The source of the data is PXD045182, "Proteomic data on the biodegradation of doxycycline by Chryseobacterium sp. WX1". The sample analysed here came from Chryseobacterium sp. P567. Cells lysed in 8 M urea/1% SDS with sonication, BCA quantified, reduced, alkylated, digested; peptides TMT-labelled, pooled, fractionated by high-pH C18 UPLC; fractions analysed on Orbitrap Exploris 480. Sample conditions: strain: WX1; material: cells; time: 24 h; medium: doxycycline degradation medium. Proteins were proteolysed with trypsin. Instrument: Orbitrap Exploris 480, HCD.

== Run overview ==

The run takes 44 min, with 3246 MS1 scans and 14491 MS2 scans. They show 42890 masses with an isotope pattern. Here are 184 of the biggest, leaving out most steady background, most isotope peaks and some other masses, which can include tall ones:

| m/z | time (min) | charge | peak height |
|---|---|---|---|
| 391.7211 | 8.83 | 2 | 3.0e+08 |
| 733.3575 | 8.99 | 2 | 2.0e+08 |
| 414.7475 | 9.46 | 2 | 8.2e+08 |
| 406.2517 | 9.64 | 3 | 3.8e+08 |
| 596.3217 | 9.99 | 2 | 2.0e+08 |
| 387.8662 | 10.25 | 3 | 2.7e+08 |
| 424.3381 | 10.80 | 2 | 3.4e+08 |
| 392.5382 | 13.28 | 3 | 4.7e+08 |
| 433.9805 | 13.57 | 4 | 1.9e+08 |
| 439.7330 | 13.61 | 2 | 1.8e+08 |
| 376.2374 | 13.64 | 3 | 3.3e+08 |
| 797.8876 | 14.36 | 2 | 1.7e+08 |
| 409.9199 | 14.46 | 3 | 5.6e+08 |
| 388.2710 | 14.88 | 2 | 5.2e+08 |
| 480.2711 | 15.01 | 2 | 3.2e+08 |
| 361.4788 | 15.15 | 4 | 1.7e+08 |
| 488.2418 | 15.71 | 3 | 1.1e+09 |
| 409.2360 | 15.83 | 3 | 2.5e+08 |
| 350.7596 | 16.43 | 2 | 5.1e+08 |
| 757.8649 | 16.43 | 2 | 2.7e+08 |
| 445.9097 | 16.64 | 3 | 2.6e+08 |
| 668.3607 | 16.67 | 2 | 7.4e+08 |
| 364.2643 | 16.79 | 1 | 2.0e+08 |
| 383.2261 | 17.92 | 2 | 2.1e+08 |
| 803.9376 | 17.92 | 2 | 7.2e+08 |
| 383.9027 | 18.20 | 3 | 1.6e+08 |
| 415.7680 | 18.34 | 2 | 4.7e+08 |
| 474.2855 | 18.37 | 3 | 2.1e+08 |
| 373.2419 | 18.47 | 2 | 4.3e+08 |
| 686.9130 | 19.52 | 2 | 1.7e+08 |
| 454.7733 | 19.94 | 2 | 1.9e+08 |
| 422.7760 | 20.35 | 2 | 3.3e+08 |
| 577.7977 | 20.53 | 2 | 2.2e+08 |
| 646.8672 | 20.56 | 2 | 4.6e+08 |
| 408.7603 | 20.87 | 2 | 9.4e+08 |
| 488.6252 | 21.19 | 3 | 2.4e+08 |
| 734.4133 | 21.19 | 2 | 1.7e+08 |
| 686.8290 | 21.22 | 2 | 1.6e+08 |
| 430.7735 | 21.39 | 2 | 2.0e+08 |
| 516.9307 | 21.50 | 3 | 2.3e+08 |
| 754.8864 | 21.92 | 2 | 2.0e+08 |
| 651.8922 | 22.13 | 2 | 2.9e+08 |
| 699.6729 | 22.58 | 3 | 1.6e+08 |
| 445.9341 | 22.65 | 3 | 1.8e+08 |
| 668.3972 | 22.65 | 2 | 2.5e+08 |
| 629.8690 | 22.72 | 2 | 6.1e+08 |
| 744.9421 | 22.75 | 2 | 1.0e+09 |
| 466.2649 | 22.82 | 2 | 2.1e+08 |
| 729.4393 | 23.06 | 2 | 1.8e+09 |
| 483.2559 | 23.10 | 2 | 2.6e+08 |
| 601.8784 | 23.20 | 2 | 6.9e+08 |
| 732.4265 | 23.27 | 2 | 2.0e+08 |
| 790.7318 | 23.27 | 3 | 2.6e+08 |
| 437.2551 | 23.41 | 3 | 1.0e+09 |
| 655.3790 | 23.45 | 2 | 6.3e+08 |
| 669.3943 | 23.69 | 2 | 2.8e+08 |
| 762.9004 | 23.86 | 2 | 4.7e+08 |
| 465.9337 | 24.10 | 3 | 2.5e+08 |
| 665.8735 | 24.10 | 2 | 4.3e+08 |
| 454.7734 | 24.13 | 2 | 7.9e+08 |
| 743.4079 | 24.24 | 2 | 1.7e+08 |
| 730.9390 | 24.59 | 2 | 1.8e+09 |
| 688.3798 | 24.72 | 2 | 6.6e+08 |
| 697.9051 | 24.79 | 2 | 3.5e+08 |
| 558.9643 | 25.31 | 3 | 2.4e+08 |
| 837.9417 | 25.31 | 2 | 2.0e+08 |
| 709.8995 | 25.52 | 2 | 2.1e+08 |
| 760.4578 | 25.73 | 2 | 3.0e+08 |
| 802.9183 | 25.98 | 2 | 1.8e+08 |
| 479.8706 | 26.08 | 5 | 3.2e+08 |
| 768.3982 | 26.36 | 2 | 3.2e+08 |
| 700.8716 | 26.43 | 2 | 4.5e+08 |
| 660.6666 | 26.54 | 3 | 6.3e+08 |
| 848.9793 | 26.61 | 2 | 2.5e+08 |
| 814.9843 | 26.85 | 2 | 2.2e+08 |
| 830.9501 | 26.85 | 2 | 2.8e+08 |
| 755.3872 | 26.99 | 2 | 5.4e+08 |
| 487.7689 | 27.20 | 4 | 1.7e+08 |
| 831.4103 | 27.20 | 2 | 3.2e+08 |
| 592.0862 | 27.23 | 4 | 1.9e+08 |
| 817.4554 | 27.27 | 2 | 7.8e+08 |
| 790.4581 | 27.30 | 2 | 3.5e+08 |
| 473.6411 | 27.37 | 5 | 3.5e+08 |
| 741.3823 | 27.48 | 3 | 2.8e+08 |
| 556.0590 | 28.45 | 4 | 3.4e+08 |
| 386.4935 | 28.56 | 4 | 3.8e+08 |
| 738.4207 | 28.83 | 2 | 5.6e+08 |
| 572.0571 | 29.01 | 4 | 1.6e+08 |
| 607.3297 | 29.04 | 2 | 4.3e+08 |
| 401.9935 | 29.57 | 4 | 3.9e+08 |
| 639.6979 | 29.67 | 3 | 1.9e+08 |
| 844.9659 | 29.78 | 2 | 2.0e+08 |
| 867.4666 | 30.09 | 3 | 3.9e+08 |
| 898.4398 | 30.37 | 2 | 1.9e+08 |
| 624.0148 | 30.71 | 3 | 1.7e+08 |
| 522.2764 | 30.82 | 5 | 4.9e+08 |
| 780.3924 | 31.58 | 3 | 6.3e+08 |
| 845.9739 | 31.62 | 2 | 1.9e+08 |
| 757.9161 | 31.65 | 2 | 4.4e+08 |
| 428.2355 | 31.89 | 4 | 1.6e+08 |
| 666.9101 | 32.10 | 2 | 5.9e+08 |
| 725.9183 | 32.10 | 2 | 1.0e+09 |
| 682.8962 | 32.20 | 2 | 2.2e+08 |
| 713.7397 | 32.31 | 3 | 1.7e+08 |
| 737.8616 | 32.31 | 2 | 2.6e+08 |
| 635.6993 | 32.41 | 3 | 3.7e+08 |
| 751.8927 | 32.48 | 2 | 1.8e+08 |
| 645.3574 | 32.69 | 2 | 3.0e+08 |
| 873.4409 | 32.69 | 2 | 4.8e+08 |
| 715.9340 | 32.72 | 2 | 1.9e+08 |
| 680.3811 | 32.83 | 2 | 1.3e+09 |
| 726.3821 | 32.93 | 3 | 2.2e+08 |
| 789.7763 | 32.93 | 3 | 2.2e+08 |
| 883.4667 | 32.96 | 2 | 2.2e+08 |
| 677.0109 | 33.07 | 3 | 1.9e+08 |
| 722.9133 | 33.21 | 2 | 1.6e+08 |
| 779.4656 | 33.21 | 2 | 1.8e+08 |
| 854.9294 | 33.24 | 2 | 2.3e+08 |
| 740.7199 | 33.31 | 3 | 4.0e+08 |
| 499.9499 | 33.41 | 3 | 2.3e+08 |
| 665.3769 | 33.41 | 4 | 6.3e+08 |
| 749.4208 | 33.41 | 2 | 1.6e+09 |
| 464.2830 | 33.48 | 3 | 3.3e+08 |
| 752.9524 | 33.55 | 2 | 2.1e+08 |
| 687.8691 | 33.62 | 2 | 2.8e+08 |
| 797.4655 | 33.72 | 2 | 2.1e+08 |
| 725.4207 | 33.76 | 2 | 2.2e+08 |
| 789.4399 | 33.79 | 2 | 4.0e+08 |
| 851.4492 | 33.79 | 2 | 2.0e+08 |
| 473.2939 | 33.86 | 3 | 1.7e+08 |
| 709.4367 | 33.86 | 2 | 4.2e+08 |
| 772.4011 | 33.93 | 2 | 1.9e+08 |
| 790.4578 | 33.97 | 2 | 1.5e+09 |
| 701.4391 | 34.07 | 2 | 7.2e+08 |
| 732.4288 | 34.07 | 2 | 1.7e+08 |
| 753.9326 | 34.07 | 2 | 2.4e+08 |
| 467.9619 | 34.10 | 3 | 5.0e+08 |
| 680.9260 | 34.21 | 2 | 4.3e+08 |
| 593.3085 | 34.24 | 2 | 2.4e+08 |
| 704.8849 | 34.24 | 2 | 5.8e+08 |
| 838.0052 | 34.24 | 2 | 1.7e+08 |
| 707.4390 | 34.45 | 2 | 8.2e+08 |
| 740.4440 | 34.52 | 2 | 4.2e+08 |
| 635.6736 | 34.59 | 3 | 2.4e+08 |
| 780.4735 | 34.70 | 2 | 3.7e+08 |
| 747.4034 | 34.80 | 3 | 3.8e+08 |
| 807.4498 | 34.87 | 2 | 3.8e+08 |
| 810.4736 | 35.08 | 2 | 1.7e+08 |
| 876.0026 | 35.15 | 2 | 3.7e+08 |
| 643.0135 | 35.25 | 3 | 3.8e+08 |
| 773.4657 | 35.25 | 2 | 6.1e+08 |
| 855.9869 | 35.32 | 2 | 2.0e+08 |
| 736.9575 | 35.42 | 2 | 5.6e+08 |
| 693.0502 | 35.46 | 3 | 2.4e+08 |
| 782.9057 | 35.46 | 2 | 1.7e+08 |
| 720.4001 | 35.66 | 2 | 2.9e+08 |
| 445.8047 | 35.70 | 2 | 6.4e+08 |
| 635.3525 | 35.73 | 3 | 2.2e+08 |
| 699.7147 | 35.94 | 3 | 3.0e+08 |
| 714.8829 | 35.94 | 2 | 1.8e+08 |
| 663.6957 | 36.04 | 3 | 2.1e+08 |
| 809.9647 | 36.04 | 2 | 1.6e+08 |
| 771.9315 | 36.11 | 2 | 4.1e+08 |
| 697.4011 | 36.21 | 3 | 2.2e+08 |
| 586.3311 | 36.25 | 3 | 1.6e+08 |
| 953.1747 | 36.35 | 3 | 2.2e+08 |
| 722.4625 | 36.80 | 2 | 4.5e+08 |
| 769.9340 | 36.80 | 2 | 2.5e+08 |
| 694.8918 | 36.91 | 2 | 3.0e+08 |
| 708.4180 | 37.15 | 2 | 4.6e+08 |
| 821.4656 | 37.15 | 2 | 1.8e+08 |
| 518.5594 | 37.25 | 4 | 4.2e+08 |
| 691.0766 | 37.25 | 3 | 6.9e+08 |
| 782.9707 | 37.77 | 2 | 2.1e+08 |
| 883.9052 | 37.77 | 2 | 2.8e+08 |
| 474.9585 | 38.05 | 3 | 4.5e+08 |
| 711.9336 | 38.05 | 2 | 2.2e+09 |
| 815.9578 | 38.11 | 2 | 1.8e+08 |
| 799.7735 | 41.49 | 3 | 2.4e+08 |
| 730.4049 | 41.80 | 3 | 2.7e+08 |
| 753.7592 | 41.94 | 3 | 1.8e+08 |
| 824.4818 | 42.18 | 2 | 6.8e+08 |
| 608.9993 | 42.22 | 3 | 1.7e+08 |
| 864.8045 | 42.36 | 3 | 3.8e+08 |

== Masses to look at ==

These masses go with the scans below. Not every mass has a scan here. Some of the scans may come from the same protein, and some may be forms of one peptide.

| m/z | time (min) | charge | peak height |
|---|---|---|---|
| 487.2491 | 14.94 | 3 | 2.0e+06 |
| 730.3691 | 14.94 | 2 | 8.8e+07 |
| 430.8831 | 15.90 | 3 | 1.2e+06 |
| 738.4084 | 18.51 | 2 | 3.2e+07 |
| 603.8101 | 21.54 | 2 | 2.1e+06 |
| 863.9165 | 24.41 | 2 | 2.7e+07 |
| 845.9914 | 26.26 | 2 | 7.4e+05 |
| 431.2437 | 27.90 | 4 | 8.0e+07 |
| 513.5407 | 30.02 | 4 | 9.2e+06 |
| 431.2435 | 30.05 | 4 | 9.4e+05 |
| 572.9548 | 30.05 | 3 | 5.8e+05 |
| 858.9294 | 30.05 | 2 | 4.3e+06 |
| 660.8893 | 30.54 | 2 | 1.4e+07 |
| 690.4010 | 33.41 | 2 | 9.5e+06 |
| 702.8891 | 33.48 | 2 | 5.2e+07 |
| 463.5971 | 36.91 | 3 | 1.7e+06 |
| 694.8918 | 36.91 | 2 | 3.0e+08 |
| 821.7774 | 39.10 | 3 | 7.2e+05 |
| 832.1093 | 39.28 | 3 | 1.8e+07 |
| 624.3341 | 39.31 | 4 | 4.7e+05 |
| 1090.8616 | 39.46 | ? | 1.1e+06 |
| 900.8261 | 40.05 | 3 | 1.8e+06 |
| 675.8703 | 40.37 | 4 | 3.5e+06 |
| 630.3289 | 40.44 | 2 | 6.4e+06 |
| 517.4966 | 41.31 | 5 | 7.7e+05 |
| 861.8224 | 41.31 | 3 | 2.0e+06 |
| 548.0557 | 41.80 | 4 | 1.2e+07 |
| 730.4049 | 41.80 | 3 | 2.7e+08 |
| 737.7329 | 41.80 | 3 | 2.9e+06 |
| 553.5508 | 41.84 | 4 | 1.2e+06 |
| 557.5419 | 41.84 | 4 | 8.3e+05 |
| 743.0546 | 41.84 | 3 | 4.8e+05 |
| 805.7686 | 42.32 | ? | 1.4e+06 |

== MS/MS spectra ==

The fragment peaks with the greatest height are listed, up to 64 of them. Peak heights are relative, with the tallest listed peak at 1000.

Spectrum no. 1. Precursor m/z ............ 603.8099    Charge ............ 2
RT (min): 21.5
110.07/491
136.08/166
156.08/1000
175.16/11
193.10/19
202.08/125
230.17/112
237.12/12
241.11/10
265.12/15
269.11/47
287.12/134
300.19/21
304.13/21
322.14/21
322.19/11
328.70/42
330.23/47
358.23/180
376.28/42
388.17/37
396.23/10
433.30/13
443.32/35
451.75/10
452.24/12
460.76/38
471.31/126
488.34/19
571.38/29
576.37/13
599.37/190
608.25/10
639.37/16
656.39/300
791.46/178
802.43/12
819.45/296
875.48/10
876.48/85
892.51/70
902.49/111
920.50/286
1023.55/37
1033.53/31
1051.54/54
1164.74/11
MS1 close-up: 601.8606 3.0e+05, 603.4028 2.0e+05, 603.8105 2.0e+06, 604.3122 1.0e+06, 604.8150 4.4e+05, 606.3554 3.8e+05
Matches:
#1 (+229.16)-QLQGYTMH	very strong, 99%
Matched peaks:
110.07 → immonium H
136.08 → immonium Y
156.08 → y1
230.17 → whole tag
237.12 → internal-YT-CO
265.12 → internal-YT
269.11 → y2-H2O
287.12 → y2
304.13 → internal-GYT-H2O
322.14 → internal-GYT
330.23 → a1
358.23 → b1
388.17 → y3
443.32 → a2
471.31 → b2
571.38 → a3
599.37 → b3
608.25 → y5
639.37 → b4-NH3
656.39 → b4
791.46 → a5
802.43 → b5-NH3
819.45 → b5
892.51 → a6
902.49 → b6-H2O
920.50 → b6
1023.55 → a7
1033.53 → b7-H2O
1051.54 → b7

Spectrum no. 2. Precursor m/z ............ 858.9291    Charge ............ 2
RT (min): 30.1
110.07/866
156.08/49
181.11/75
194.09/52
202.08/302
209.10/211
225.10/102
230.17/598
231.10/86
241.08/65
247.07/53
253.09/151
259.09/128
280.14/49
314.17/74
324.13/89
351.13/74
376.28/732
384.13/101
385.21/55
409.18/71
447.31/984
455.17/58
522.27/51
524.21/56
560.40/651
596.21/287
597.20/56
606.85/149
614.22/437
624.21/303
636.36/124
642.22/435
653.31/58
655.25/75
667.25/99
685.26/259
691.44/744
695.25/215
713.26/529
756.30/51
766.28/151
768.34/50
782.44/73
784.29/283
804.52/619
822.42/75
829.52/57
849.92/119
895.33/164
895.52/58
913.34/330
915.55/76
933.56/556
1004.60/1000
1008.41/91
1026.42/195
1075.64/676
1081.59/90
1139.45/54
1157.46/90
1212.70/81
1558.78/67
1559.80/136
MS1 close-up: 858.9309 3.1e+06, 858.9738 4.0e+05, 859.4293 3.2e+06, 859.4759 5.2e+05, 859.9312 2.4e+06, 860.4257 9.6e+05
Matches:
#1 EEMDHAAELMIAK(+229.16)	very strong, 99%
Matched peaks:
110.07 → immonium H
181.11 → internal-HA-CO
209.10 → internal-HA
225.10 → internal-DH-CO
230.17 → whole tag
231.10 → a2
241.08 → b2-H2O
247.07 → internal-MD
253.09 → internal-DH
259.09 → b2
280.14 → internal-HAA
314.17 → internal-AEL
324.13 → internal-DHA
376.28 → y1
384.13 → internal-MDH
385.21 → internal-AAEL
409.18 → internal-HAAE
447.31 → y2
455.17 → internal-MDHA
560.40 → y3
606.85 → y9²⁺
614.22 → a5
624.21 → b5-H2O
642.22 → b5
685.26 → a6
691.44 → y4
695.25 → b6-H2O
713.26 → b6
756.30 → a7
766.28 → b7-H2O
784.29 → b7
804.52 → y5
849.92 → precursor-H2O²⁺
895.33 → b8-H2O
913.34 → b8
915.55 → y6-H2O
933.56 → y6
1004.60 → y7
1008.41 → b9-H2O
1026.42 → b9
1075.64 → y8
1139.45 → b10-H2O
1157.46 → b10
1212.70 → y9

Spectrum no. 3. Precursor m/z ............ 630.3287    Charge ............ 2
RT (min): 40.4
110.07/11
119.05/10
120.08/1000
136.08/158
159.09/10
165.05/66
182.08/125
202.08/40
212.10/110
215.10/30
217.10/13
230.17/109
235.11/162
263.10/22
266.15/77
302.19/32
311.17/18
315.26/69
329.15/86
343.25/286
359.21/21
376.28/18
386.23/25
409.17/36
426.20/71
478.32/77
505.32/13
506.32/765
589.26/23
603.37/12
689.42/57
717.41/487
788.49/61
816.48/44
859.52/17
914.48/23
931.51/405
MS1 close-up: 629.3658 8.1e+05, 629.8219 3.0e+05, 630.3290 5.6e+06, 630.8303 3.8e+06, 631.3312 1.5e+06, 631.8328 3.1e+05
Matches:
#1 (+229.16)-LYPNVDFY	very strong, 99%
Matched peaks:
120.08 → immonium F
136.08 → immonium Y
182.08 → y1
212.10 → internal-PN
215.10 → internal-VD
230.17 → whole tag
235.11 → internal-DF-CO
263.10 → internal-DF
311.17 → internal-PNV
315.26 → a1
329.15 → y2
343.25 → b1
426.20 → internal-PNVD
478.32 → a2
506.32 → b2
603.37 → b3
689.42 → a4
717.41 → b4
788.49 → a5
816.48 → b5
914.48 → b6-NH3
931.51 → b6

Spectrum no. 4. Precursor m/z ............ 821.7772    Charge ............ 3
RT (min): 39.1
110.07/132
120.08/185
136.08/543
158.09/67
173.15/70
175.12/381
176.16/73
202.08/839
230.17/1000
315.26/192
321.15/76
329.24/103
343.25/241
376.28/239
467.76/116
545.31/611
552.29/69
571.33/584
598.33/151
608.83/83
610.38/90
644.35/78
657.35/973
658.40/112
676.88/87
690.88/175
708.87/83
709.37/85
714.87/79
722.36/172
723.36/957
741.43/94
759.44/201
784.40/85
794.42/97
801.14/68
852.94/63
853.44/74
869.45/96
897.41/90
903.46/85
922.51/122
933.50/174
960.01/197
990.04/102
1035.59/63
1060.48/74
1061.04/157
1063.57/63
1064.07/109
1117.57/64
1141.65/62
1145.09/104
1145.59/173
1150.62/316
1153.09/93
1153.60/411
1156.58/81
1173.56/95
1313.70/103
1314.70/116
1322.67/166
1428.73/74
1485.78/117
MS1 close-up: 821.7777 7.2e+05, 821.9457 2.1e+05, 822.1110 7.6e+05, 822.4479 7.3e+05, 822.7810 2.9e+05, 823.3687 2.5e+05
Matches:
#1 (+229.16)-ISDITYLDGDK(+229.16)GELFYR	weak, 50%
#2 (+229.16)-LSDITYLDGDK(+229.16)GELFYR	weak, 50%
The I/L forms fit the peaks equally well.
Matched peaks (top candidate):
120.08 → immonium F
136.08 → immonium Y
158.09 → y1-NH3
175.12 → y1
230.17 → whole tag
315.26 → a1
321.15 → y2-NH3
343.25 → b1
545.31 → b3
571.33 → y7²⁺
598.33 → y4
657.35 → y9²⁺
658.40 → b4
709.37 → y5-H2O
714.87 → y10²⁺
741.43 → b5-H2O
759.44 → b5
784.40 → y6
852.94 → y12²⁺
853.44 → y12²⁺ isotope
903.46 → y13²⁺
922.51 → b6
933.50 → b13²⁺
960.01 → y14²⁺
990.04 → b14²⁺
1035.59 → b7
1061.04 → y16²⁺
1063.57 → b15²⁺
1064.07 → b15²⁺ isotope
1141.65 → y7
1150.62 → b8
1313.70 → y9
1314.70 → y9 isotope
1322.67 → b10
1428.73 → y10

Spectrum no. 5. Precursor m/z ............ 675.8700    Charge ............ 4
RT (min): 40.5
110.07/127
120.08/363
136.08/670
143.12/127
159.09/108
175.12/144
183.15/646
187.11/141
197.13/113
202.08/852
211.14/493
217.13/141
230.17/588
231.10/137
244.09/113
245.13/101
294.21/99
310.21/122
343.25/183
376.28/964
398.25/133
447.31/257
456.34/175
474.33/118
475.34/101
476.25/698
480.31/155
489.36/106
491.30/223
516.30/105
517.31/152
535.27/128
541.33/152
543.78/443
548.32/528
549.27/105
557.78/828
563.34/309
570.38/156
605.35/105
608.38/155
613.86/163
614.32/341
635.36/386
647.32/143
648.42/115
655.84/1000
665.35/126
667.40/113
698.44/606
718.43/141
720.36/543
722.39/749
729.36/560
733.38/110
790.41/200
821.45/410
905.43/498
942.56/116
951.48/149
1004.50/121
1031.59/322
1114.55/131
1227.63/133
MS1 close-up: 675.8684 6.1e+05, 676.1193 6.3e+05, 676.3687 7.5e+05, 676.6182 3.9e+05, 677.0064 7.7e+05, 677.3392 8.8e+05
Matches:
#1 (+229.16)-HLQNNN(+0.98)YLTEIVPIVSSGDK(+229.16)	weak, 40%
#2 (+229.16)-HLQNN(+0.98)NYLTEIVPIVSSGDK(+229.16)	very weak, 30%
#3 (+229.16)-HLQN(+0.98)NNYLTEIVPIVSSGDK(+229.16)	very weak, 25%
These differ only in where the modification sits.
Matched peaks (top candidate):
110.07 → immonium H
136.08 → immonium Y
183.15 → internal-PI-CO
187.11 → internal-VS
197.13 → internal-VP
211.14 → internal-PI
230.17 → whole tag
231.10 → internal-TE
310.21 → internal-IVP
376.28 → y1
476.25 → b6²⁺
480.31 → b2
491.30 → y2
516.30 → y8²⁺
548.32 → y3
549.27 → b7-NH3²⁺
557.78 → b7²⁺
608.38 → b3
613.86 → y10-NH3²⁺
614.32 → b8²⁺
635.36 → y4
655.84 → b9-H2O²⁺
720.36 → b10-H2O²⁺
722.39 → y5
729.36 → b10²⁺
821.45 → y6
951.48 → b6
1031.59 → y8
1114.55 → b7
1227.63 → b8

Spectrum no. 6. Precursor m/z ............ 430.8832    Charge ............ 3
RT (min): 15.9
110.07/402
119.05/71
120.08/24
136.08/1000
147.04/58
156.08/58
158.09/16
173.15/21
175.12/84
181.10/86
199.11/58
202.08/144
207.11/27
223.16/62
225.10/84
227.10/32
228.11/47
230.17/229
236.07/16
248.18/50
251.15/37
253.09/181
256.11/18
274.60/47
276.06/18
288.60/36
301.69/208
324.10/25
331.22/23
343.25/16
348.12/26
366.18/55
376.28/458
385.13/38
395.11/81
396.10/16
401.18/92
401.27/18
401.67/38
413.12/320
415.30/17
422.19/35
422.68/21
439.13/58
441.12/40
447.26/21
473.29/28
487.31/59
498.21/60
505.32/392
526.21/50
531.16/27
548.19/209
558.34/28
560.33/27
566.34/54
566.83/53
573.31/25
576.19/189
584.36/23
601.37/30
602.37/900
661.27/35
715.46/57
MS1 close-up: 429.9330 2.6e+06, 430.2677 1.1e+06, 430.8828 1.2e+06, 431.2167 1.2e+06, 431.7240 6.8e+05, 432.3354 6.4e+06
Matches:
#1 YC(+57.02)DHIPEK(+229.16)	very strong, 99%
Matched peaks:
110.07 → immonium H
136.08 → immonium Y
199.11 → internal-PE-CO
223.16 → internal-HI-CO
225.10 → internal-DH-CO
227.10 → internal-PE
230.17 → whole tag
251.15 → internal-HI
253.09 → internal-DH
276.06 → internal-C(+57.02)D
288.60 → b4²⁺
301.69 → y3²⁺
324.10 → b2
366.18 → internal-DHI
376.28 → y1
413.12 → internal-C(+57.02)DH
439.13 → b3
487.31 → y2-H2O
505.32 → y2
526.21 → internal-C(+57.02)DHI
548.19 → a4
576.19 → b4
584.36 → y3-H2O
602.37 → y3
715.46 → y4

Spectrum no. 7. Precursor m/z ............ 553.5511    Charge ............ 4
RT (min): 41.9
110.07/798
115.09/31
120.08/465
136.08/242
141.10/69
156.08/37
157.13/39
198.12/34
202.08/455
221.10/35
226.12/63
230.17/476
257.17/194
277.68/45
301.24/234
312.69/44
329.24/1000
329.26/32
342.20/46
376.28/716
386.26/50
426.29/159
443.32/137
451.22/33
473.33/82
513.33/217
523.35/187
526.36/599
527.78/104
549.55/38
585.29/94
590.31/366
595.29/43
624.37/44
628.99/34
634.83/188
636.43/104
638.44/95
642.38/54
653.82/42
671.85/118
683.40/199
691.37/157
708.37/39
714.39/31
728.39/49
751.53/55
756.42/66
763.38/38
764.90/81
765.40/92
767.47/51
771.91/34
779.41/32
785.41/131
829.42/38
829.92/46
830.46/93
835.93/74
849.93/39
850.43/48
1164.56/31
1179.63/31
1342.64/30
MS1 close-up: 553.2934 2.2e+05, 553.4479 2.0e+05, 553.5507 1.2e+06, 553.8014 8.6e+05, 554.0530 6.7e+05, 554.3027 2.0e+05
Matches:
#1 (+229.16)-VPQEFLVDYINEHK(+229.16) and a sodium ion in place of a proton (+21.982 Da), position not fixed by the fragments	strong, 90%
Matched peaks:
110.07 → immonium H
120.08 → immonium F
136.08 → immonium Y
198.12 → internal-PQ-CO
226.12 → internal-PQ
230.17 → whole tag
257.17 → y2²⁺
301.24 → a1
312.69 → y3-H2O²⁺
329.24 → b1
376.28 → y1
426.29 → b2
513.33 → y2
526.36 → a3
585.29 → y7²⁺
624.37 → y3-H2O
634.83 → y8²⁺
642.38 → y3
683.40 → b4
691.37 → y9²⁺
756.42 → y4
764.90 → y10²⁺
765.40 → y10²⁺ isotope
829.42 → y11²⁺
829.92 → y11²⁺ isotope
830.46 → b5
1179.63 → b8

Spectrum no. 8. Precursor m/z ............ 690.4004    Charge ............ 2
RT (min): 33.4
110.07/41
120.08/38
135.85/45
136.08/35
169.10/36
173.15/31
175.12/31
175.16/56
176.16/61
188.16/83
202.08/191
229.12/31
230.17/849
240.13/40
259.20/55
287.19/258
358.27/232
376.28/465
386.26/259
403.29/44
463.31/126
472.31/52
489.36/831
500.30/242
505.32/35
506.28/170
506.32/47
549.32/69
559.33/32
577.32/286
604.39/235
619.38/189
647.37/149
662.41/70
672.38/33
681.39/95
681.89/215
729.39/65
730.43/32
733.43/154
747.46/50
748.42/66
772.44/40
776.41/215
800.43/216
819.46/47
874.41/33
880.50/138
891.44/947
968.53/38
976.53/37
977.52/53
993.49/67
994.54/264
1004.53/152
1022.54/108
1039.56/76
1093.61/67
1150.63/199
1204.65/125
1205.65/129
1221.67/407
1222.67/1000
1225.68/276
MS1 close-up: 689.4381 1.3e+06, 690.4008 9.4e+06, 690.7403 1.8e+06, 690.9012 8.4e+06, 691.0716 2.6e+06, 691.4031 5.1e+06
Matches:
#1 (+229.16)-GVNFEDLK(+229.16)	very strong, 99%
Matched peaks:
120.08 → immonium F
229.12 → internal-DL
230.17 → whole tag
259.20 → a1
287.19 → b1
358.27 → a2
376.28 → y1
386.26 → b2
472.31 → a3
489.36 → y2
500.30 → b3
604.39 → y3
647.37 → b4
681.39 → precursor-H2O²⁺
681.89 → precursor-NH3²⁺
733.43 → y4
748.42 → a5
776.41 → b5
874.41 → b6-NH3
880.50 → y5
891.44 → b6
976.53 → y6-H2O
977.52 → y6-NH3
994.54 → y6
1004.53 → b7
1093.61 → y7

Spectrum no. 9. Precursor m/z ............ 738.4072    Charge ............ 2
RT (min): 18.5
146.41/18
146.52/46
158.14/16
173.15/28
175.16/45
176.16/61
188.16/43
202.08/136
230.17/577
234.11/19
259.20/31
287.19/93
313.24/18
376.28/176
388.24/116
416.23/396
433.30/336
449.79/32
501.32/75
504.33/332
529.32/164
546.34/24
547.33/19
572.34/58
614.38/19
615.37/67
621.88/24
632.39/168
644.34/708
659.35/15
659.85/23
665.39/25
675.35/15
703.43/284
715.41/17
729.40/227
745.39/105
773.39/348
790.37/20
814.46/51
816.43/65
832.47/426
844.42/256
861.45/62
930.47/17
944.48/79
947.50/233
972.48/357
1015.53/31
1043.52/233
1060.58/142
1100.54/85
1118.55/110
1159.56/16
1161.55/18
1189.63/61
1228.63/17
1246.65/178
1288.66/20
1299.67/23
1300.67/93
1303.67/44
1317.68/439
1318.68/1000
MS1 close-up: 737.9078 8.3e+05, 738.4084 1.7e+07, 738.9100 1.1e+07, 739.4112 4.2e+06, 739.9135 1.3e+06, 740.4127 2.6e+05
Matches:
#1 (+229.16)-GEIDEAQAGK(+229.16)	very strong, 99%
Matched peaks:
230.17 → whole tag
259.20 → a1
287.19 → b1
376.28 → y1
388.24 → a2
416.23 → b2
433.30 → y2
501.32 → a3
504.33 → y3
529.32 → b3
614.38 → y4-H2O
615.37 → y4-NH3
632.39 → y4
644.34 → b4
703.43 → y5
729.40 → precursor-H2O²⁺
745.39 → a5
773.39 → b5
814.46 → y6-H2O
816.43 → a6
832.47 → y6
844.42 → b6
930.47 → y7-NH3
944.48 → a7
947.50 → y7
972.48 → b7
1015.53 → a8
1043.52 → b8
1060.58 → y8
1100.54 → b9
1189.63 → y9

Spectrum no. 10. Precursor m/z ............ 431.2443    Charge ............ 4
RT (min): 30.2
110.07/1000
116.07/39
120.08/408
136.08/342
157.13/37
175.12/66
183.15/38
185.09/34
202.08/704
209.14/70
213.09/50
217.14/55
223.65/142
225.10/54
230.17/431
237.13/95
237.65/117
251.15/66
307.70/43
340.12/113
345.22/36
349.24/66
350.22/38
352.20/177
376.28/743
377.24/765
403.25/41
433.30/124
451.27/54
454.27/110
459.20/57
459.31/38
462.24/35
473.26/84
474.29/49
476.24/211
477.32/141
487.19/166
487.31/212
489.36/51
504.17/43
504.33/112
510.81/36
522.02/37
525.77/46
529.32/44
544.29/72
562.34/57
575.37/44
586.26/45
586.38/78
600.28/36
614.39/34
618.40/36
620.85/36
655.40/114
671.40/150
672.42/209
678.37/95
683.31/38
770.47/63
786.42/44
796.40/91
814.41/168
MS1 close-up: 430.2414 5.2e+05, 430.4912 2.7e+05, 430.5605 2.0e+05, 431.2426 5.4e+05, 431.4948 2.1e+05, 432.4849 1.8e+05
Matches:
#1 HSDFITLHVPAQK(+229.16)	moderate, 65%
#2 HSDFITIHVPAQK(+229.16)	very weak, 30%
The I/L forms fit the peaks equally well.
Matched peaks (top candidate):
110.07 → immonium H
120.08 → immonium F
209.14 → internal-HV-CO
225.10 → b2
230.17 → whole tag
237.13 → internal-HV
251.15 → internal-LH
340.12 → b3
350.22 → internal-LHV
352.20 → internal-TLH
376.28 → y1
451.27 → internal-TLHV
459.20 → a4
476.24 → b8²⁺
487.19 → b4
487.31 → y2-NH3
504.33 → y2
525.77 → b9²⁺
575.37 → y3
600.28 → b5
655.40 → y4-NH3
672.42 → y4
683.31 → b6-H2O
786.42 → a7
796.40 → b7-H2O
814.41 → b7

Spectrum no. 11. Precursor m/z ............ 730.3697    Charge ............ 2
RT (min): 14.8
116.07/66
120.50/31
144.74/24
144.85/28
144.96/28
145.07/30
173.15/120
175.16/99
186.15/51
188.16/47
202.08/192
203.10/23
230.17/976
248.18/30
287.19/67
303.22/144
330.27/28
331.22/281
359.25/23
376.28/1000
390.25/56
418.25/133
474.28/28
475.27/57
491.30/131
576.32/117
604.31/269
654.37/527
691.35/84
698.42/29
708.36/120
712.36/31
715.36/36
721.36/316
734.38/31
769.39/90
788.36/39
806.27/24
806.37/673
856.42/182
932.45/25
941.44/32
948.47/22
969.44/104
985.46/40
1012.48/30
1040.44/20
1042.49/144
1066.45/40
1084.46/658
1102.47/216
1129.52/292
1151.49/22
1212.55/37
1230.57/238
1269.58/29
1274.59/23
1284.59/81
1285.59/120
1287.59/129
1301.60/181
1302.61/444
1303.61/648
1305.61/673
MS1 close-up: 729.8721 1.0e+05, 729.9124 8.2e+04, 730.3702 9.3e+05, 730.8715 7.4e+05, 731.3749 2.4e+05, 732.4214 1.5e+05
Matches:
#1 (+229.16)-TSGESDYDK(+229.16)	very strong, 99%
Matched peaks:
230.17 → whole tag
303.22 → a1
331.22 → b1
359.25 → y1-NH3
376.28 → y1
390.25 → a2
418.25 → b2
474.28 → y2-NH3
475.27 → b3
491.30 → y2
576.32 → a4
604.31 → b4
654.37 → y3
691.35 → b5
721.36 → precursor-H2O²⁺
769.39 → y4
788.36 → b6-H2O
806.37 → b6
856.42 → y5
941.44 → a7
969.44 → b7
985.46 → y6
1042.49 → y7
1066.45 → b8-H2O
1084.46 → b8
1129.52 → y8

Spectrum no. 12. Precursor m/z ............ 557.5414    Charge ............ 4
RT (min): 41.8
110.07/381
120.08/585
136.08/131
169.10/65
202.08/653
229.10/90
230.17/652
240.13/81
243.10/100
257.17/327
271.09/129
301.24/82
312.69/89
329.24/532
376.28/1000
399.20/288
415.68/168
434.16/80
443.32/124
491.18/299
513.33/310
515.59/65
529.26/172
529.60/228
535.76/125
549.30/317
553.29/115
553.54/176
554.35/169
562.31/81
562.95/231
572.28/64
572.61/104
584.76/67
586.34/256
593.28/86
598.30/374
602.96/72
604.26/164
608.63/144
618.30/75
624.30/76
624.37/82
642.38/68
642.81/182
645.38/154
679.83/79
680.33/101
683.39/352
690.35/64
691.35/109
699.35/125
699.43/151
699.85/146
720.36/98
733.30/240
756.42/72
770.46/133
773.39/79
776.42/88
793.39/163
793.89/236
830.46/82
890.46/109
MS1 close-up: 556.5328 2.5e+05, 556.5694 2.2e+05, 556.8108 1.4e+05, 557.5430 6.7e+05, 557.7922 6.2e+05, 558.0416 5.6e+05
Compared with scan 7, this peptide measures about 15.96 Da heavier. The peaks in common include scan 7's b1, b4, b5, y1, y2, y2²⁺, y3 and y4. Shifted by that mass, divided by the ion's charge: scan 7's y7²⁺ to 593.28, y8²⁺ to 642.81, y9²⁺ to 699.35.
Matches:
#1 (+229.16)-VPQEFLVDYINEHK(+229.16) + a calcium ion in place of two protons (+37.947 Da) (site open)	strong, 90%
Matched peaks:
110.07 → immonium H
120.08 → immonium F
136.08 → immonium Y
230.17 → whole tag
257.17 → y2²⁺
301.24 → a1
312.69 → y3-H2O²⁺
329.24 → b1
376.28 → y1
513.33 → y2
515.59 → y10³⁺
553.29 → precursor-NH3⁴⁺
553.54 → precursor-NH3⁴⁺ isotope
554.35 → b3
584.76 → y7-NH3²⁺
593.28 → y7²⁺
624.37 → y3-H2O
642.38 → y3
642.81 → y8²⁺
683.39 → b4
690.35 → y9-H2O²⁺
699.35 → y9²⁺
699.85 → y9²⁺ isotope
756.42 → y4
830.46 → b5

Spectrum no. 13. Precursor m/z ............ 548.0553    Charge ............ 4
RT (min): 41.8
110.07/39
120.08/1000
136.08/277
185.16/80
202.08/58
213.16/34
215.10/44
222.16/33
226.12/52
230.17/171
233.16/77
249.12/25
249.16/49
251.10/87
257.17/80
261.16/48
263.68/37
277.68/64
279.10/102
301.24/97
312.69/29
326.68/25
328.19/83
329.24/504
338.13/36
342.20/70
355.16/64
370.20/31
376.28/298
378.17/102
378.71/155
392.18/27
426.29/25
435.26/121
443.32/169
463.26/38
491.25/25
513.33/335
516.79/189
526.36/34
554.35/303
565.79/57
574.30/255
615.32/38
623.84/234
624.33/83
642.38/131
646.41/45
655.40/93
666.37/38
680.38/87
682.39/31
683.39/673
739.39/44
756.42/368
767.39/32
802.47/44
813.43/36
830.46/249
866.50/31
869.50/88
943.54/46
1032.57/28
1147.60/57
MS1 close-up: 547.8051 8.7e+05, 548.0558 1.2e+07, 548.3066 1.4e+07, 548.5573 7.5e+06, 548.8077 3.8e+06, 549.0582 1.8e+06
Compared with scan 7, this peptide measures about 21.98 Da lighter. Shared peaks include scan 7's b2, b4, b5, y1, y2, y2²⁺, y3 and y4. Moved by the same mass, divided by the ion's charge: scan 7's y7²⁺ to 574.30, y8²⁺ to 623.84, y9²⁺ to 680.38.
Matches:
#1 (+229.16)-VPQEFLVDYINEHK(+229.16)	very strong, 99%
Matched peaks:
110.07 → immonium H
120.08 → immonium F
136.08 → immonium Y
185.16 → internal-LV-CO
213.16 → internal-LV
215.10 → internal-VD
226.12 → internal-PQ
230.17 → whole tag
233.16 → internal-FL-CO
251.10 → internal-DY-CO
257.17 → y2²⁺
261.16 → internal-FL
279.10 → internal-DY
301.24 → a1
312.69 → y3-H2O²⁺
328.19 → internal-LVD
329.24 → b1
355.16 → internal-PQE
370.20 → y4-NH3²⁺
376.28 → y1
378.17 → internal-VDY
378.71 → y4²⁺
392.18 → internal-DYI
426.29 → b2
435.26 → y5²⁺
491.25 → internal-LVDY
513.33 → y2
516.79 → y6²⁺
526.36 → a3
554.35 → b3
565.79 → y7-NH3²⁺
574.30 → y7²⁺
615.32 → y8-NH3²⁺
623.84 → y8²⁺
642.38 → y3
655.40 → a4
666.37 → b4-NH3
680.38 → y9²⁺
683.39 → b4
739.39 → y4-NH3
756.42 → y4
802.47 → a5
813.43 → b5-NH3
830.46 → b5
869.50 → y5
943.54 → b6
1032.57 → y6
1147.60 → y7

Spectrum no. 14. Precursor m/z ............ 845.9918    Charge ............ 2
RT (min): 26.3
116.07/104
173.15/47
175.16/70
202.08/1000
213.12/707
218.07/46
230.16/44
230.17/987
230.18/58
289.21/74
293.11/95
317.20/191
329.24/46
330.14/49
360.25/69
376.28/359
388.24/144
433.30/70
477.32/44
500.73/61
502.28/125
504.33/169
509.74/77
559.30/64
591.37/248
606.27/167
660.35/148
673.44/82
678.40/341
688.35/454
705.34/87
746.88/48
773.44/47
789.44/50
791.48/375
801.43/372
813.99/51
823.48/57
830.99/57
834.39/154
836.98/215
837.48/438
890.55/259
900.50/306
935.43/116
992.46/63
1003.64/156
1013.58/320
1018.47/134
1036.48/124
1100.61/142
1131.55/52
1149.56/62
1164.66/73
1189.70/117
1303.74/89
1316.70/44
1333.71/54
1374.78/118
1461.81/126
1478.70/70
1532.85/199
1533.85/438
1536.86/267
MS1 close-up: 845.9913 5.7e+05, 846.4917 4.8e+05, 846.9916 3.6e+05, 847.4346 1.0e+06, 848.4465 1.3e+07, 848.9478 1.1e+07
Matches:
#1 (+229.16)-SANGEIVLSSQK(+229.16)	very strong, 99%
Matched peaks:
230.17 → whole tag
289.21 → a1
317.20 → b1
360.25 → a2
376.28 → y1
388.24 → b2
502.28 → b3
504.33 → y2
559.30 → b4
591.37 → y3
660.35 → a5
678.40 → y4
688.35 → b5
773.44 → a6
791.48 → y5
801.43 → b6
836.98 → precursor-H2O²⁺
837.48 → precursor-NH3²⁺
890.55 → y6
900.50 → b7
1003.64 → y7
1013.58 → b8
1100.61 → b9
1189.70 → y9
1303.74 → y10
1374.78 → y11

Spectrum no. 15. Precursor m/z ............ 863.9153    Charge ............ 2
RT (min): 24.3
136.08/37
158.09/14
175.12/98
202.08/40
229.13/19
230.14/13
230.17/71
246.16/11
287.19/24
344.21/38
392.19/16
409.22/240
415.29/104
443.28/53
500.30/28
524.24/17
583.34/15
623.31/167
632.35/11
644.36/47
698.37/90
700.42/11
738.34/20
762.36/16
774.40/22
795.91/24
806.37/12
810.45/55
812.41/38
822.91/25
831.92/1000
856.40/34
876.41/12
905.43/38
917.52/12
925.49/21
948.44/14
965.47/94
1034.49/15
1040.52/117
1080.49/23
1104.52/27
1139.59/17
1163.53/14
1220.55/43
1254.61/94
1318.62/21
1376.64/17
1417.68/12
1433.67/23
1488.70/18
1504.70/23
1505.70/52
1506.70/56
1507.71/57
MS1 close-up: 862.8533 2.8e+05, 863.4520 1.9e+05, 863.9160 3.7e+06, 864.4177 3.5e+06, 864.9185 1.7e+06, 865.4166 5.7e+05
Matches:
#1 (+229.16)-GGVGM(+15.99)DNIDVDYAR	very strong, 99%
Matched peaks:
136.08 → immonium Y
158.09 → y1-NH3
175.12 → y1
229.13 → y2-NH3
230.17 → whole tag
246.16 → y2
287.19 → b1
344.21 → b2
392.19 → y3-NH3
409.22 → y3
415.29 → a3
443.28 → b3
500.30 → b4
524.24 → y4
583.34 → b5-CH4SO
623.31 → y5
698.37 → b6-CH4SO
738.34 → y6
762.36 → b6
812.41 → b7-CH4SO
831.92 → precursor-CH4SO²⁺
876.41 → b7
925.49 → b8-CH4SO
948.44 → y8-NH3
965.47 → y8
1040.52 → b9-CH4SO
1080.49 → y9
1104.52 → b9
1139.59 → b10-CH4SO
1163.53 → y10-CH4SO
1220.55 → y11-CH4SO
1254.61 → b11-CH4SO
1318.62 → b11
1376.64 → y13-CH4SO
1417.68 → b12-CH4SO

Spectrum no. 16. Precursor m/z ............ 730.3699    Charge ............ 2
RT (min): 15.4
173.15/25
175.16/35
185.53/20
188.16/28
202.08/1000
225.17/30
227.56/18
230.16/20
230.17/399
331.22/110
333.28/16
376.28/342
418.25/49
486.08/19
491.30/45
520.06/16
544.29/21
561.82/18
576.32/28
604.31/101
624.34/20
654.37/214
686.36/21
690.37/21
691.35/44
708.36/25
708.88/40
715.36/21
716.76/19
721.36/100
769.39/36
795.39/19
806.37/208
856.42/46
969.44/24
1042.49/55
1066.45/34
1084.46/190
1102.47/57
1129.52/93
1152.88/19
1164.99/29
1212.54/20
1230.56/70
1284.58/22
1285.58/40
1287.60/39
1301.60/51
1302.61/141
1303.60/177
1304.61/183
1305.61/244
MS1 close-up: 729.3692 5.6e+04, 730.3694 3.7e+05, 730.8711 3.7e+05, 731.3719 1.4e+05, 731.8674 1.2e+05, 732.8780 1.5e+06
The same precursor as scan 11. Shared peaks include scan 11's b8, y1, y2, y3, y4, y5, y7 and y8.
Matches:
#1 (+229.16)-TSGESDYDK(+229.16)	very strong, 99%
Matched peaks:
230.17 → whole tag
331.22 → b1
376.28 → y1
418.25 → b2
491.30 → y2
576.32 → a4
604.31 → b4
654.37 → y3
691.35 → b5
721.36 → precursor-H2O²⁺
769.39 → y4
806.37 → b6
856.42 → y5
969.44 → b7
1042.49 → y7
1066.45 → b8-H2O
1084.46 → b8
1129.52 → y8

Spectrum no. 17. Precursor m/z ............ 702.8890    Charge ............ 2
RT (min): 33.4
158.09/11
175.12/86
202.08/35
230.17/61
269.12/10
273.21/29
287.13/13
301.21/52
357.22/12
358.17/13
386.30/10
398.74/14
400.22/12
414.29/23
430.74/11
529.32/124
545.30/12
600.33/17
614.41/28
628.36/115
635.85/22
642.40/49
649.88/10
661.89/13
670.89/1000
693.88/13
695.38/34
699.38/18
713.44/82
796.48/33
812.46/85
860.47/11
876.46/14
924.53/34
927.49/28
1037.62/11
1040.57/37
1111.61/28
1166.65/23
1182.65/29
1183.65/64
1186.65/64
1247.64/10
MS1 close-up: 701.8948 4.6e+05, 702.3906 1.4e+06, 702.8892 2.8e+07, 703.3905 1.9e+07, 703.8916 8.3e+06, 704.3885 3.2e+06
Matches:
#1 (+229.16)-ALDIAM(+15.99)QLER	very strong, 99%
Matched peaks:
158.09 → y1-NH3
175.12 → y1
230.17 → whole tag
273.21 → a1
287.13 → y2-NH3
301.21 → b1
386.30 → a2
400.22 → y3-NH3
414.29 → b2
529.32 → b3
545.30 → y4
614.41 → a4
642.40 → b4
670.89 → precursor-CH4SO²⁺
693.88 → precursor-H2O²⁺
699.38 → y6-CH4SO
713.44 → b5
796.48 → b6-CH4SO
812.46 → y7-CH4SO
860.47 → b6
876.46 → y7
924.53 → b7-CH4SO
927.49 → y8-CH4SO
1037.62 → b8-CH4SO
1040.57 → y9-CH4SO

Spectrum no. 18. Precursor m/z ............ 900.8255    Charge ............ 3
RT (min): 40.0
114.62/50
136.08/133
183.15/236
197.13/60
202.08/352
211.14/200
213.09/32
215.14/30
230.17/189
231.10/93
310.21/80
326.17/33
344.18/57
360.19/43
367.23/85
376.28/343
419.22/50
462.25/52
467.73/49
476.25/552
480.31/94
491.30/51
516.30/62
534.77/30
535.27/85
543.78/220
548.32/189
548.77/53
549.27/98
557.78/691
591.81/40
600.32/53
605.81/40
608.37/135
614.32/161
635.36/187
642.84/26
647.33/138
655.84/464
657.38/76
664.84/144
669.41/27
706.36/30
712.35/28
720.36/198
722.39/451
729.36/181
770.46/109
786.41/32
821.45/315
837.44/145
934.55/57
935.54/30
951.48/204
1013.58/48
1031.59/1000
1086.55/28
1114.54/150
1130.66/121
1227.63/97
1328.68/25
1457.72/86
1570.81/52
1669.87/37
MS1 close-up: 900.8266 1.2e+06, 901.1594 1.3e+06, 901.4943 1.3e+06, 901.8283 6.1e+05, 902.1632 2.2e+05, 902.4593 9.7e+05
Matches:
#1 (+229.16)-HLQN(+0.98)NNYLTEIVPIVSSGDK(+229.16)	weak, 55%
#2 (+229.16)-HLQNN(+0.98)NYLTEIVPIVSSGDK(+229.16)	weak, 40%
These differ only in where the modification sits.
Matched peaks (top candidate):
136.08 → immonium Y
183.15 → internal-PI-CO
197.13 → internal-VP
211.14 → internal-PI
213.09 → internal-TE-H2O
215.14 → internal-LT
230.17 → whole tag
231.10 → internal-TE
310.21 → internal-IVP
326.17 → internal-LTE-H2O
344.18 → internal-LTE
367.23 → b1
376.28 → y1
419.22 → b5²⁺
467.73 → b6-NH3²⁺
476.25 → b6²⁺
480.31 → b2
491.30 → y2
516.30 → y8²⁺
548.32 → y3
548.77 → b7-H2O²⁺
549.27 → b7-NH3²⁺
557.78 → b7²⁺
605.81 → b8-NH3²⁺
608.37 → b3
614.32 → b8²⁺
635.36 → y4
655.84 → b9-H2O²⁺
664.84 → b9²⁺
720.36 → b10-H2O²⁺
722.39 → y5
729.36 → b10²⁺
821.45 → y6
837.44 → b5
951.48 → b6
1013.58 → y8-H2O
1031.59 → y8
1086.55 → a7
1114.54 → b7
1130.66 → y9
1227.63 → b8
1328.68 → b9
1457.72 → b10
1570.81 → b11
1669.87 → b12

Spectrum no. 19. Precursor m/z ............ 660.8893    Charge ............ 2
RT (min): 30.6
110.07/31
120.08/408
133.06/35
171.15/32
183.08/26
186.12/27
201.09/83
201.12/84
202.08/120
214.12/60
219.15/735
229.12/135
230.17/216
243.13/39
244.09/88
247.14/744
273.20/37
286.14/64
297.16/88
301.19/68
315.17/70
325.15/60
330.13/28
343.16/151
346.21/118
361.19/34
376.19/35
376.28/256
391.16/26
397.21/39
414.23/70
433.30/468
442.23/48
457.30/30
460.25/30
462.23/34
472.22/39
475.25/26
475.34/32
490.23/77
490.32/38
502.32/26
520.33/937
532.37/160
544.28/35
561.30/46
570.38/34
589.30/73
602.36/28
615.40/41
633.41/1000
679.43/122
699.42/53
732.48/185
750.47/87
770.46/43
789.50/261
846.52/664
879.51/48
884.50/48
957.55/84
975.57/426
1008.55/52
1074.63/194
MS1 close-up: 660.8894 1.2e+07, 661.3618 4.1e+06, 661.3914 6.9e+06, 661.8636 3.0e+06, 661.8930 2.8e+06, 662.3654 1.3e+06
Matches:
#1 FVVEGGVLSGK(+229.16)	very strong, 99%
Matched peaks:
120.08 → immonium F
201.12 → internal-LS
214.12 → internal-GGV
219.15 → a2
229.12 → internal-VE
230.17 → whole tag
244.09 → internal-EGG
247.14 → b2
286.14 → internal-VEG
343.16 → internal-VEGG
346.21 → b3
376.28 → y1
433.30 → y2
475.25 → b4
502.32 → y3-H2O
520.33 → y3
561.30 → a6
589.30 → b6
615.40 → y4-H2O
633.41 → y4
732.48 → y5
789.50 → y6
846.52 → y7
957.55 → y8-H2O
975.57 → y8
1074.63 → y9

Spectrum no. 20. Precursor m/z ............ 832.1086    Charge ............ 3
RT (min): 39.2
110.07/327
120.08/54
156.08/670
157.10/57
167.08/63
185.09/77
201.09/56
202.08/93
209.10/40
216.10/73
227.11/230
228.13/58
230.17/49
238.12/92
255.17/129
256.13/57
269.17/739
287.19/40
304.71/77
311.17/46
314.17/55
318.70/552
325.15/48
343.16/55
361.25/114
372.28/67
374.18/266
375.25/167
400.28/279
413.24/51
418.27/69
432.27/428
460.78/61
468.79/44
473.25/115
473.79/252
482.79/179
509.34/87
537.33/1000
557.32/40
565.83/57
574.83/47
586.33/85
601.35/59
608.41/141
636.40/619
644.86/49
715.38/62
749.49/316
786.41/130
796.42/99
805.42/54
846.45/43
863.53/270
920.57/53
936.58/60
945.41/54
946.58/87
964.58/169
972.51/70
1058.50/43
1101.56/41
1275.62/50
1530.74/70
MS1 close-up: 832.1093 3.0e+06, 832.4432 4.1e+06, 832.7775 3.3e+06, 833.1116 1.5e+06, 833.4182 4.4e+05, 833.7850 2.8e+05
Matches:
#1 (+229.16)-GIHVINTPSASSESVAELVFAH	very strong, 99%
Matched peaks:
110.07 → immonium H
120.08 → immonium F
156.08 → y1
157.10 → internal-PS-CO
167.08 → internal-PS-H2O
185.09 → internal-PS
201.09 → internal-AE
209.10 → y2-H2O
216.10 → internal-NT
227.11 → y2
228.13 → internal-IN
230.17 → whole tag
238.12 → internal-PSA-H2O
256.13 → internal-PSA
269.17 → b3²⁺
287.19 → b1
314.17 → internal-AEL
318.70 → b4²⁺
343.16 → internal-PSAS
372.28 → a2
374.18 → y3
375.25 → b5²⁺
400.28 → b2
413.24 → internal-VAEL
432.27 → b6²⁺
473.25 → y4
473.79 → b7-H2O²⁺
482.79 → b7²⁺
509.34 → a3
537.33 → b3
565.83 → b9-H2O²⁺
574.83 → b9²⁺
586.33 → y5
601.35 → b10-H2O²⁺
608.41 → a4
636.40 → b4
644.86 → b11-H2O²⁺
715.38 → y6
749.49 → b5
786.41 → y7
796.42 → b14-H2O²⁺
805.42 → b14²⁺
863.53 → b6
936.58 → a7
964.58 → b7
972.51 → y9
1101.56 → y10
1275.62 → y12
1530.74 → y15

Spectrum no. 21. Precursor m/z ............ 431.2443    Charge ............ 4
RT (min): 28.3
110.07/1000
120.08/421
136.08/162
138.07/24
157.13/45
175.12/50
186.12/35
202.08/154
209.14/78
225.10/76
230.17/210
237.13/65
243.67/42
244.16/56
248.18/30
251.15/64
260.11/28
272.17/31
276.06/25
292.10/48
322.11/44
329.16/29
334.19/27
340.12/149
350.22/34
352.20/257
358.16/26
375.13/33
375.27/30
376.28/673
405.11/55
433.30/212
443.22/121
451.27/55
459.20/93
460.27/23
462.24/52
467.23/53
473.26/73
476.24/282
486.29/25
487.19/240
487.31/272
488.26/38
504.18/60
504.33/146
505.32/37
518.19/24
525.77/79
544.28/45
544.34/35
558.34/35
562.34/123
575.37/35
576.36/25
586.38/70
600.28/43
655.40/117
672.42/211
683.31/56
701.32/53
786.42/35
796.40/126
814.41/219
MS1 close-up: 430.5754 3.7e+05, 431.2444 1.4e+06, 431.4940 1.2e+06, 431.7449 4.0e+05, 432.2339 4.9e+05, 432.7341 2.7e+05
Matches:
#1 HSDFITLHVPAQK(+229.16)	moderate, 65%
#2 HSDFITIHVPAQK(+229.16)	very weak, 30%
The I/L forms fit the peaks equally well.
Matched peaks (top candidate):
110.07 → immonium H
120.08 → immonium F
209.14 → internal-HV-CO
225.10 → b2
230.17 → whole tag
237.13 → internal-HV
244.16 → y2-NH3²⁺
251.15 → internal-LH
322.11 → b3-H2O
334.19 → internal-HVP
340.12 → b3
350.22 → internal-LHV
352.20 → internal-TLH
376.28 → y1
451.27 → internal-TLHV
459.20 → a4
467.23 → b8-H2O²⁺
476.24 → b8²⁺
487.19 → b4
487.31 → y2-NH3
504.33 → y2
525.77 → b9²⁺
558.34 → y3-NH3
575.37 → y3
600.28 → b5
655.40 → y4-NH3
672.42 → y4
683.31 → b6-H2O
701.32 → b6
786.42 → a7
796.40 → b7-H2O
814.41 → b7

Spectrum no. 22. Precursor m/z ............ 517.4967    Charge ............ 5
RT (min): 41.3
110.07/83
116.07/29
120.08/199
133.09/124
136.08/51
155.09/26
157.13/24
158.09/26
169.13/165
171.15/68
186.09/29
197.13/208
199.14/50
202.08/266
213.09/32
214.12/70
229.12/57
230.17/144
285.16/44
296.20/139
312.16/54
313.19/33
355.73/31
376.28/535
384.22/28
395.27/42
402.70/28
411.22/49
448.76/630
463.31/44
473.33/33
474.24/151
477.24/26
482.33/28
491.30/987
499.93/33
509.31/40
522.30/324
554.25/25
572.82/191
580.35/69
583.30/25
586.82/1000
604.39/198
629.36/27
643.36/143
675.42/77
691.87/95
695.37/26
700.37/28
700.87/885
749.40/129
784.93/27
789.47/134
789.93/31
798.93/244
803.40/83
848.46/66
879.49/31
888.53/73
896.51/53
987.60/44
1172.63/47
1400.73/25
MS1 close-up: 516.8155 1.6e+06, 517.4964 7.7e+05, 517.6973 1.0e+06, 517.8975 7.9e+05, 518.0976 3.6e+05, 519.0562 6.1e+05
Matches:
#1 (+229.16)-RLPNADFEIDPVVVNALDK(+229.16)	very strong, 99%
Matched peaks:
120.08 → immonium F
158.09 → internal-NA-CO
169.13 → internal-PV-CO
171.15 → internal-VV-CO
186.09 → internal-NA
197.13 → internal-PV
199.14 → internal-VV
213.09 → internal-DP
214.12 → internal-VN
229.12 → internal-ID
230.17 → whole tag
285.16 → internal-VNA
296.20 → internal-PVV
312.16 → internal-DPV
313.19 → internal-VVN
355.73 → b4²⁺
376.28 → y1
384.22 → internal-VVNA
395.27 → internal-PVVV
411.22 → internal-DPVV
448.76 → b6²⁺
482.33 → b2-NH3
491.30 → y2
509.31 → internal-PVVVN
522.30 → b7²⁺
580.35 → internal-PVVVNA
586.82 → b8²⁺
604.39 → y3
643.36 → b9²⁺
675.42 → y4
691.87 → b10-H2O²⁺
700.87 → b10²⁺
749.40 → b11²⁺
789.47 → y5
789.93 → b12-H2O²⁺
798.93 → b12²⁺
848.46 → b13²⁺
879.49 → b6-NH3
888.53 → y6
896.51 → b6
987.60 → y7
1172.63 → b8
1400.73 → b10

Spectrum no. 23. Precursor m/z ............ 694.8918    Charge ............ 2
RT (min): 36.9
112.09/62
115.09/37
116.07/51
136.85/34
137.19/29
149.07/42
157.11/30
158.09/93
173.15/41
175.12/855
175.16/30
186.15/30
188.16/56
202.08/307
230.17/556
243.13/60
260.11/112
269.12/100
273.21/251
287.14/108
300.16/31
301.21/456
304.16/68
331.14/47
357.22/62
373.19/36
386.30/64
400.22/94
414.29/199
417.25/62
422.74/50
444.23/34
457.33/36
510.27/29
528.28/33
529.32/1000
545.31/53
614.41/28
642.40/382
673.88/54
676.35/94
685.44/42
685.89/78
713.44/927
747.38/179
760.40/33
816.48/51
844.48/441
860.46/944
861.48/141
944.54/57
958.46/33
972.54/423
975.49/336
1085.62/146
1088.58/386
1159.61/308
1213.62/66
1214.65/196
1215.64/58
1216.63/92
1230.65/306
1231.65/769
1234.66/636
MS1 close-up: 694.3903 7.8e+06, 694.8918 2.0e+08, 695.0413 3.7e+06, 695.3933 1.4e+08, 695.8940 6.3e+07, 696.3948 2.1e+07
Relative to scan 17, the neutral mass is about 15.99 Da lighter. Recurring here: scan 17's b1, b2, b3, b4, b5, y1 and y4. Moved by the same mass: scan 17's b6 to 844.48, y7 to 860.46.
Matches:
#1 (+229.16)-ALDIAMQLER	very strong, 99%
Matched peaks:
112.09 → immonium R-NH3
157.11 → y1-H2O
158.09 → y1-NH3
175.12 → y1
230.17 → whole tag
243.13 → internal-LE
260.11 → internal-MQ
273.21 → a1
287.14 → y2-NH3
300.16 → internal-DIA
301.21 → b1
304.16 → y2
331.14 → internal-AMQ
373.19 → internal-MQL
386.30 → a2
400.22 → y3-NH3
414.29 → b2
417.25 → y3
444.23 → internal-IAMQ
528.28 → y4-NH3
529.32 → b3
545.31 → y4
614.41 → a4
642.40 → b4
676.35 → y5
685.44 → a5
685.89 → precursor-H2O²⁺
713.44 → b5
747.38 → y6
816.48 → a6
844.48 → b6
860.46 → y7
944.54 → a7
958.46 → y8-NH3
972.54 → b7
975.49 → y8
1085.62 → b8
1088.58 → y9

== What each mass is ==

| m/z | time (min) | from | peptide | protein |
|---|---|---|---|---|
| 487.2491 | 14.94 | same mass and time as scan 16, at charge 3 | (+229.16)-TSGESDYDK(+229.16) | aldehyde dehydrogenase (NAD(+)) (A0A1Z3VZU3) |
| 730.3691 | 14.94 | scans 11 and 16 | (+229.16)-TSGESDYDK(+229.16) | aldehyde dehydrogenase (NAD(+)) (A0A1Z3VZU3) |
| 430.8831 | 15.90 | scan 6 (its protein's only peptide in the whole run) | YC(+57.02)DHIPEK(+229.16) | ligD (rests on one peptide) |
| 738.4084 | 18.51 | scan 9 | (+229.16)-GEIDEAQAGK(+229.16) | Efflux RND transporter periplasmic adaptor subunit (A0A411DJS4) |
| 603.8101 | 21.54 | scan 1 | (+229.16)-QLQGYTMH | aldehyde dehydrogenase (NAD(+)) (A0A1Z3VZU3) |
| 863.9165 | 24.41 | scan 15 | (+229.16)-GGVGM(+15.99)DNIDVDYAR | 3-phosphoglycerate dehydrogenase (A0A411DM41) |
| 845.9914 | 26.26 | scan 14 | (+229.16)-SANGEIVLSSQK(+229.16) | Efflux RND transporter periplasmic adaptor subunit (A0A411DJS4) |
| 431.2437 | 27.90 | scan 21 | HSDFITLHVPAQK(+229.16) (I or L uncertain) | 3-phosphoglycerate dehydrogenase (A0A411DM41) |
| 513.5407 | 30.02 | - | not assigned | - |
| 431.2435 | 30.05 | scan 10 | HSDFITLHVPAQK(+229.16) (I or L uncertain) | 3-phosphoglycerate dehydrogenase (A0A411DM41) |
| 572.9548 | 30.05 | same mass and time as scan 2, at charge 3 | EEMDHAAELMIAK(+229.16) | Citrate synthase (A0A1Z3W7E1) |
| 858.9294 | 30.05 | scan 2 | EEMDHAAELMIAK(+229.16) | Citrate synthase (A0A1Z3W7E1) |
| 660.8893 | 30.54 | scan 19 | FVVEGGVLSGK(+229.16) | aldehyde dehydrogenase (NAD(+)) (A0A1Z3VZU3) |
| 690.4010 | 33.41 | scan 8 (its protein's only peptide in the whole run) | (+229.16)-GVNFEDLK(+229.16) | hisF (rests on one peptide) |
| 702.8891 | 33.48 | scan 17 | (+229.16)-ALDIAM(+15.99)QLER | Citrate synthase (A0A1Z3W7E1) |
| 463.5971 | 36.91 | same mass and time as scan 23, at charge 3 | (+229.16)-ALDIAMQLER | Citrate synthase (A0A1Z3W7E1) |
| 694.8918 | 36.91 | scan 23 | (+229.16)-ALDIAMQLER | Citrate synthase (A0A1Z3W7E1) |
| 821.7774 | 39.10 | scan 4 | (+229.16)-ISDITYLDGDK(+229.16)GELFYR (I or L uncertain) | Citrate synthase (A0A1Z3W7E1) |
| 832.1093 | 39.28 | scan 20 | (+229.16)-GIHVINTPSASSESVAELVFAH | 3-phosphoglycerate dehydrogenase (A0A411DM41) |
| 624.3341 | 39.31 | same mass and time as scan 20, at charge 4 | (+229.16)-GIHVINTPSASSESVAELVFAH | 3-phosphoglycerate dehydrogenase (A0A411DM41) |
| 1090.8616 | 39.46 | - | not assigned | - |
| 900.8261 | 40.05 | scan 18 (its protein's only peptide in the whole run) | (+229.16)-HLQN(+0.98)NNYLTEIVPIVSSGDK(+229.16) (site uncertain) | Hydroxymethylbilane synthase (A0AAD1DW48) (rests on one peptide) |
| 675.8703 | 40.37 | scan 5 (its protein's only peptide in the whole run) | (+229.16)-HLQNNN(+0.98)YLTEIVPIVSSGDK(+229.16) (site uncertain) | Hydroxymethylbilane synthase (A0AAD1DW48) (rests on one peptide) |
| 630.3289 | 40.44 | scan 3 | (+229.16)-LYPNVDFY | Citrate synthase (A0A1Z3W7E1) |
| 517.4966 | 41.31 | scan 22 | (+229.16)-RLPNADFEIDPVVVNALDK(+229.16) | Citrate synthase (A0A1Z3W7E1) |
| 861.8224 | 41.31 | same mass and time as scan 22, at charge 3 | (+229.16)-RLPNADFEIDPVVVNALDK(+229.16) | Citrate synthase (A0A1Z3W7E1) |
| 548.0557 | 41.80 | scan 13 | (+229.16)-VPQEFLVDYINEHK(+229.16) | 3-phosphoglycerate dehydrogenase (A0A411DM41) |
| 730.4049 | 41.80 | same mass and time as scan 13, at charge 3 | (+229.16)-VPQEFLVDYINEHK(+229.16) | 3-phosphoglycerate dehydrogenase (A0A411DM41) |
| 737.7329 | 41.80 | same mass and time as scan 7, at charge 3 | (+229.16)-VPQEFLVDYINEHK(+229.16) with a sodium ion in place of a proton (+21.982 Da); the site is not settled | 3-phosphoglycerate dehydrogenase (A0A411DM41) |
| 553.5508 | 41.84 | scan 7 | (+229.16)-VPQEFLVDYINEHK(+229.16) with a sodium ion in place of a proton (+21.982 Da); the site is not settled | 3-phosphoglycerate dehydrogenase (A0A411DM41) |
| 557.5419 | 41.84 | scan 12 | (+229.16)-VPQEFLVDYINEHK(+229.16) with a calcium ion in place of two protons (+37.947 Da) (unlocalised) | 3-phosphoglycerate dehydrogenase (A0A411DM41) |
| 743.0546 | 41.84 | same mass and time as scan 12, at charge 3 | (+229.16)-VPQEFLVDYINEHK(+229.16) + a calcium ion in place of two protons (+37.947 Da) (site open) | 3-phosphoglycerate dehydrogenase (A0A411DM41) |
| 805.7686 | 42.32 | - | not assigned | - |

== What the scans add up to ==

- Scans 1, 11, 16 and 19: 3 peptides of aldehyde dehydrogenase (NAD(+)) (EG352_02380, A0A1Z3VZU3, Chryseobacterium indologenes). These scans cover residues 55-63, 136-143 and 368-378 of its 516 residues.
- Scans 2, 3, 4, 17, 22 and 23: 5 peptides of Citrate synthase (EG352_17360, A0A1Z3W7E1, Chryseobacterium indologenes). These scans cover residues 54-70, 156-168, 204-222, 337-346 and 359-366 of its 428 residues.
- Scans 7, 10, 12, 13, 15, 20 and 21: 4 peptides of 3-phosphoglycerate dehydrogenase (EU348_09225, A0A411DM41, Chryseobacterium indologenes). These scans cover residues 29-42, 71-84, 87-108 and 209-221 of its 319 residues.
- Scans 9 and 14: 2 peptides of Efflux RND transporter periplasmic adaptor subunit (EU348_05145, A0A411DJS4, Chryseobacterium indologenes). These scans cover residues 246-255 and 313-324 of its 405 residues.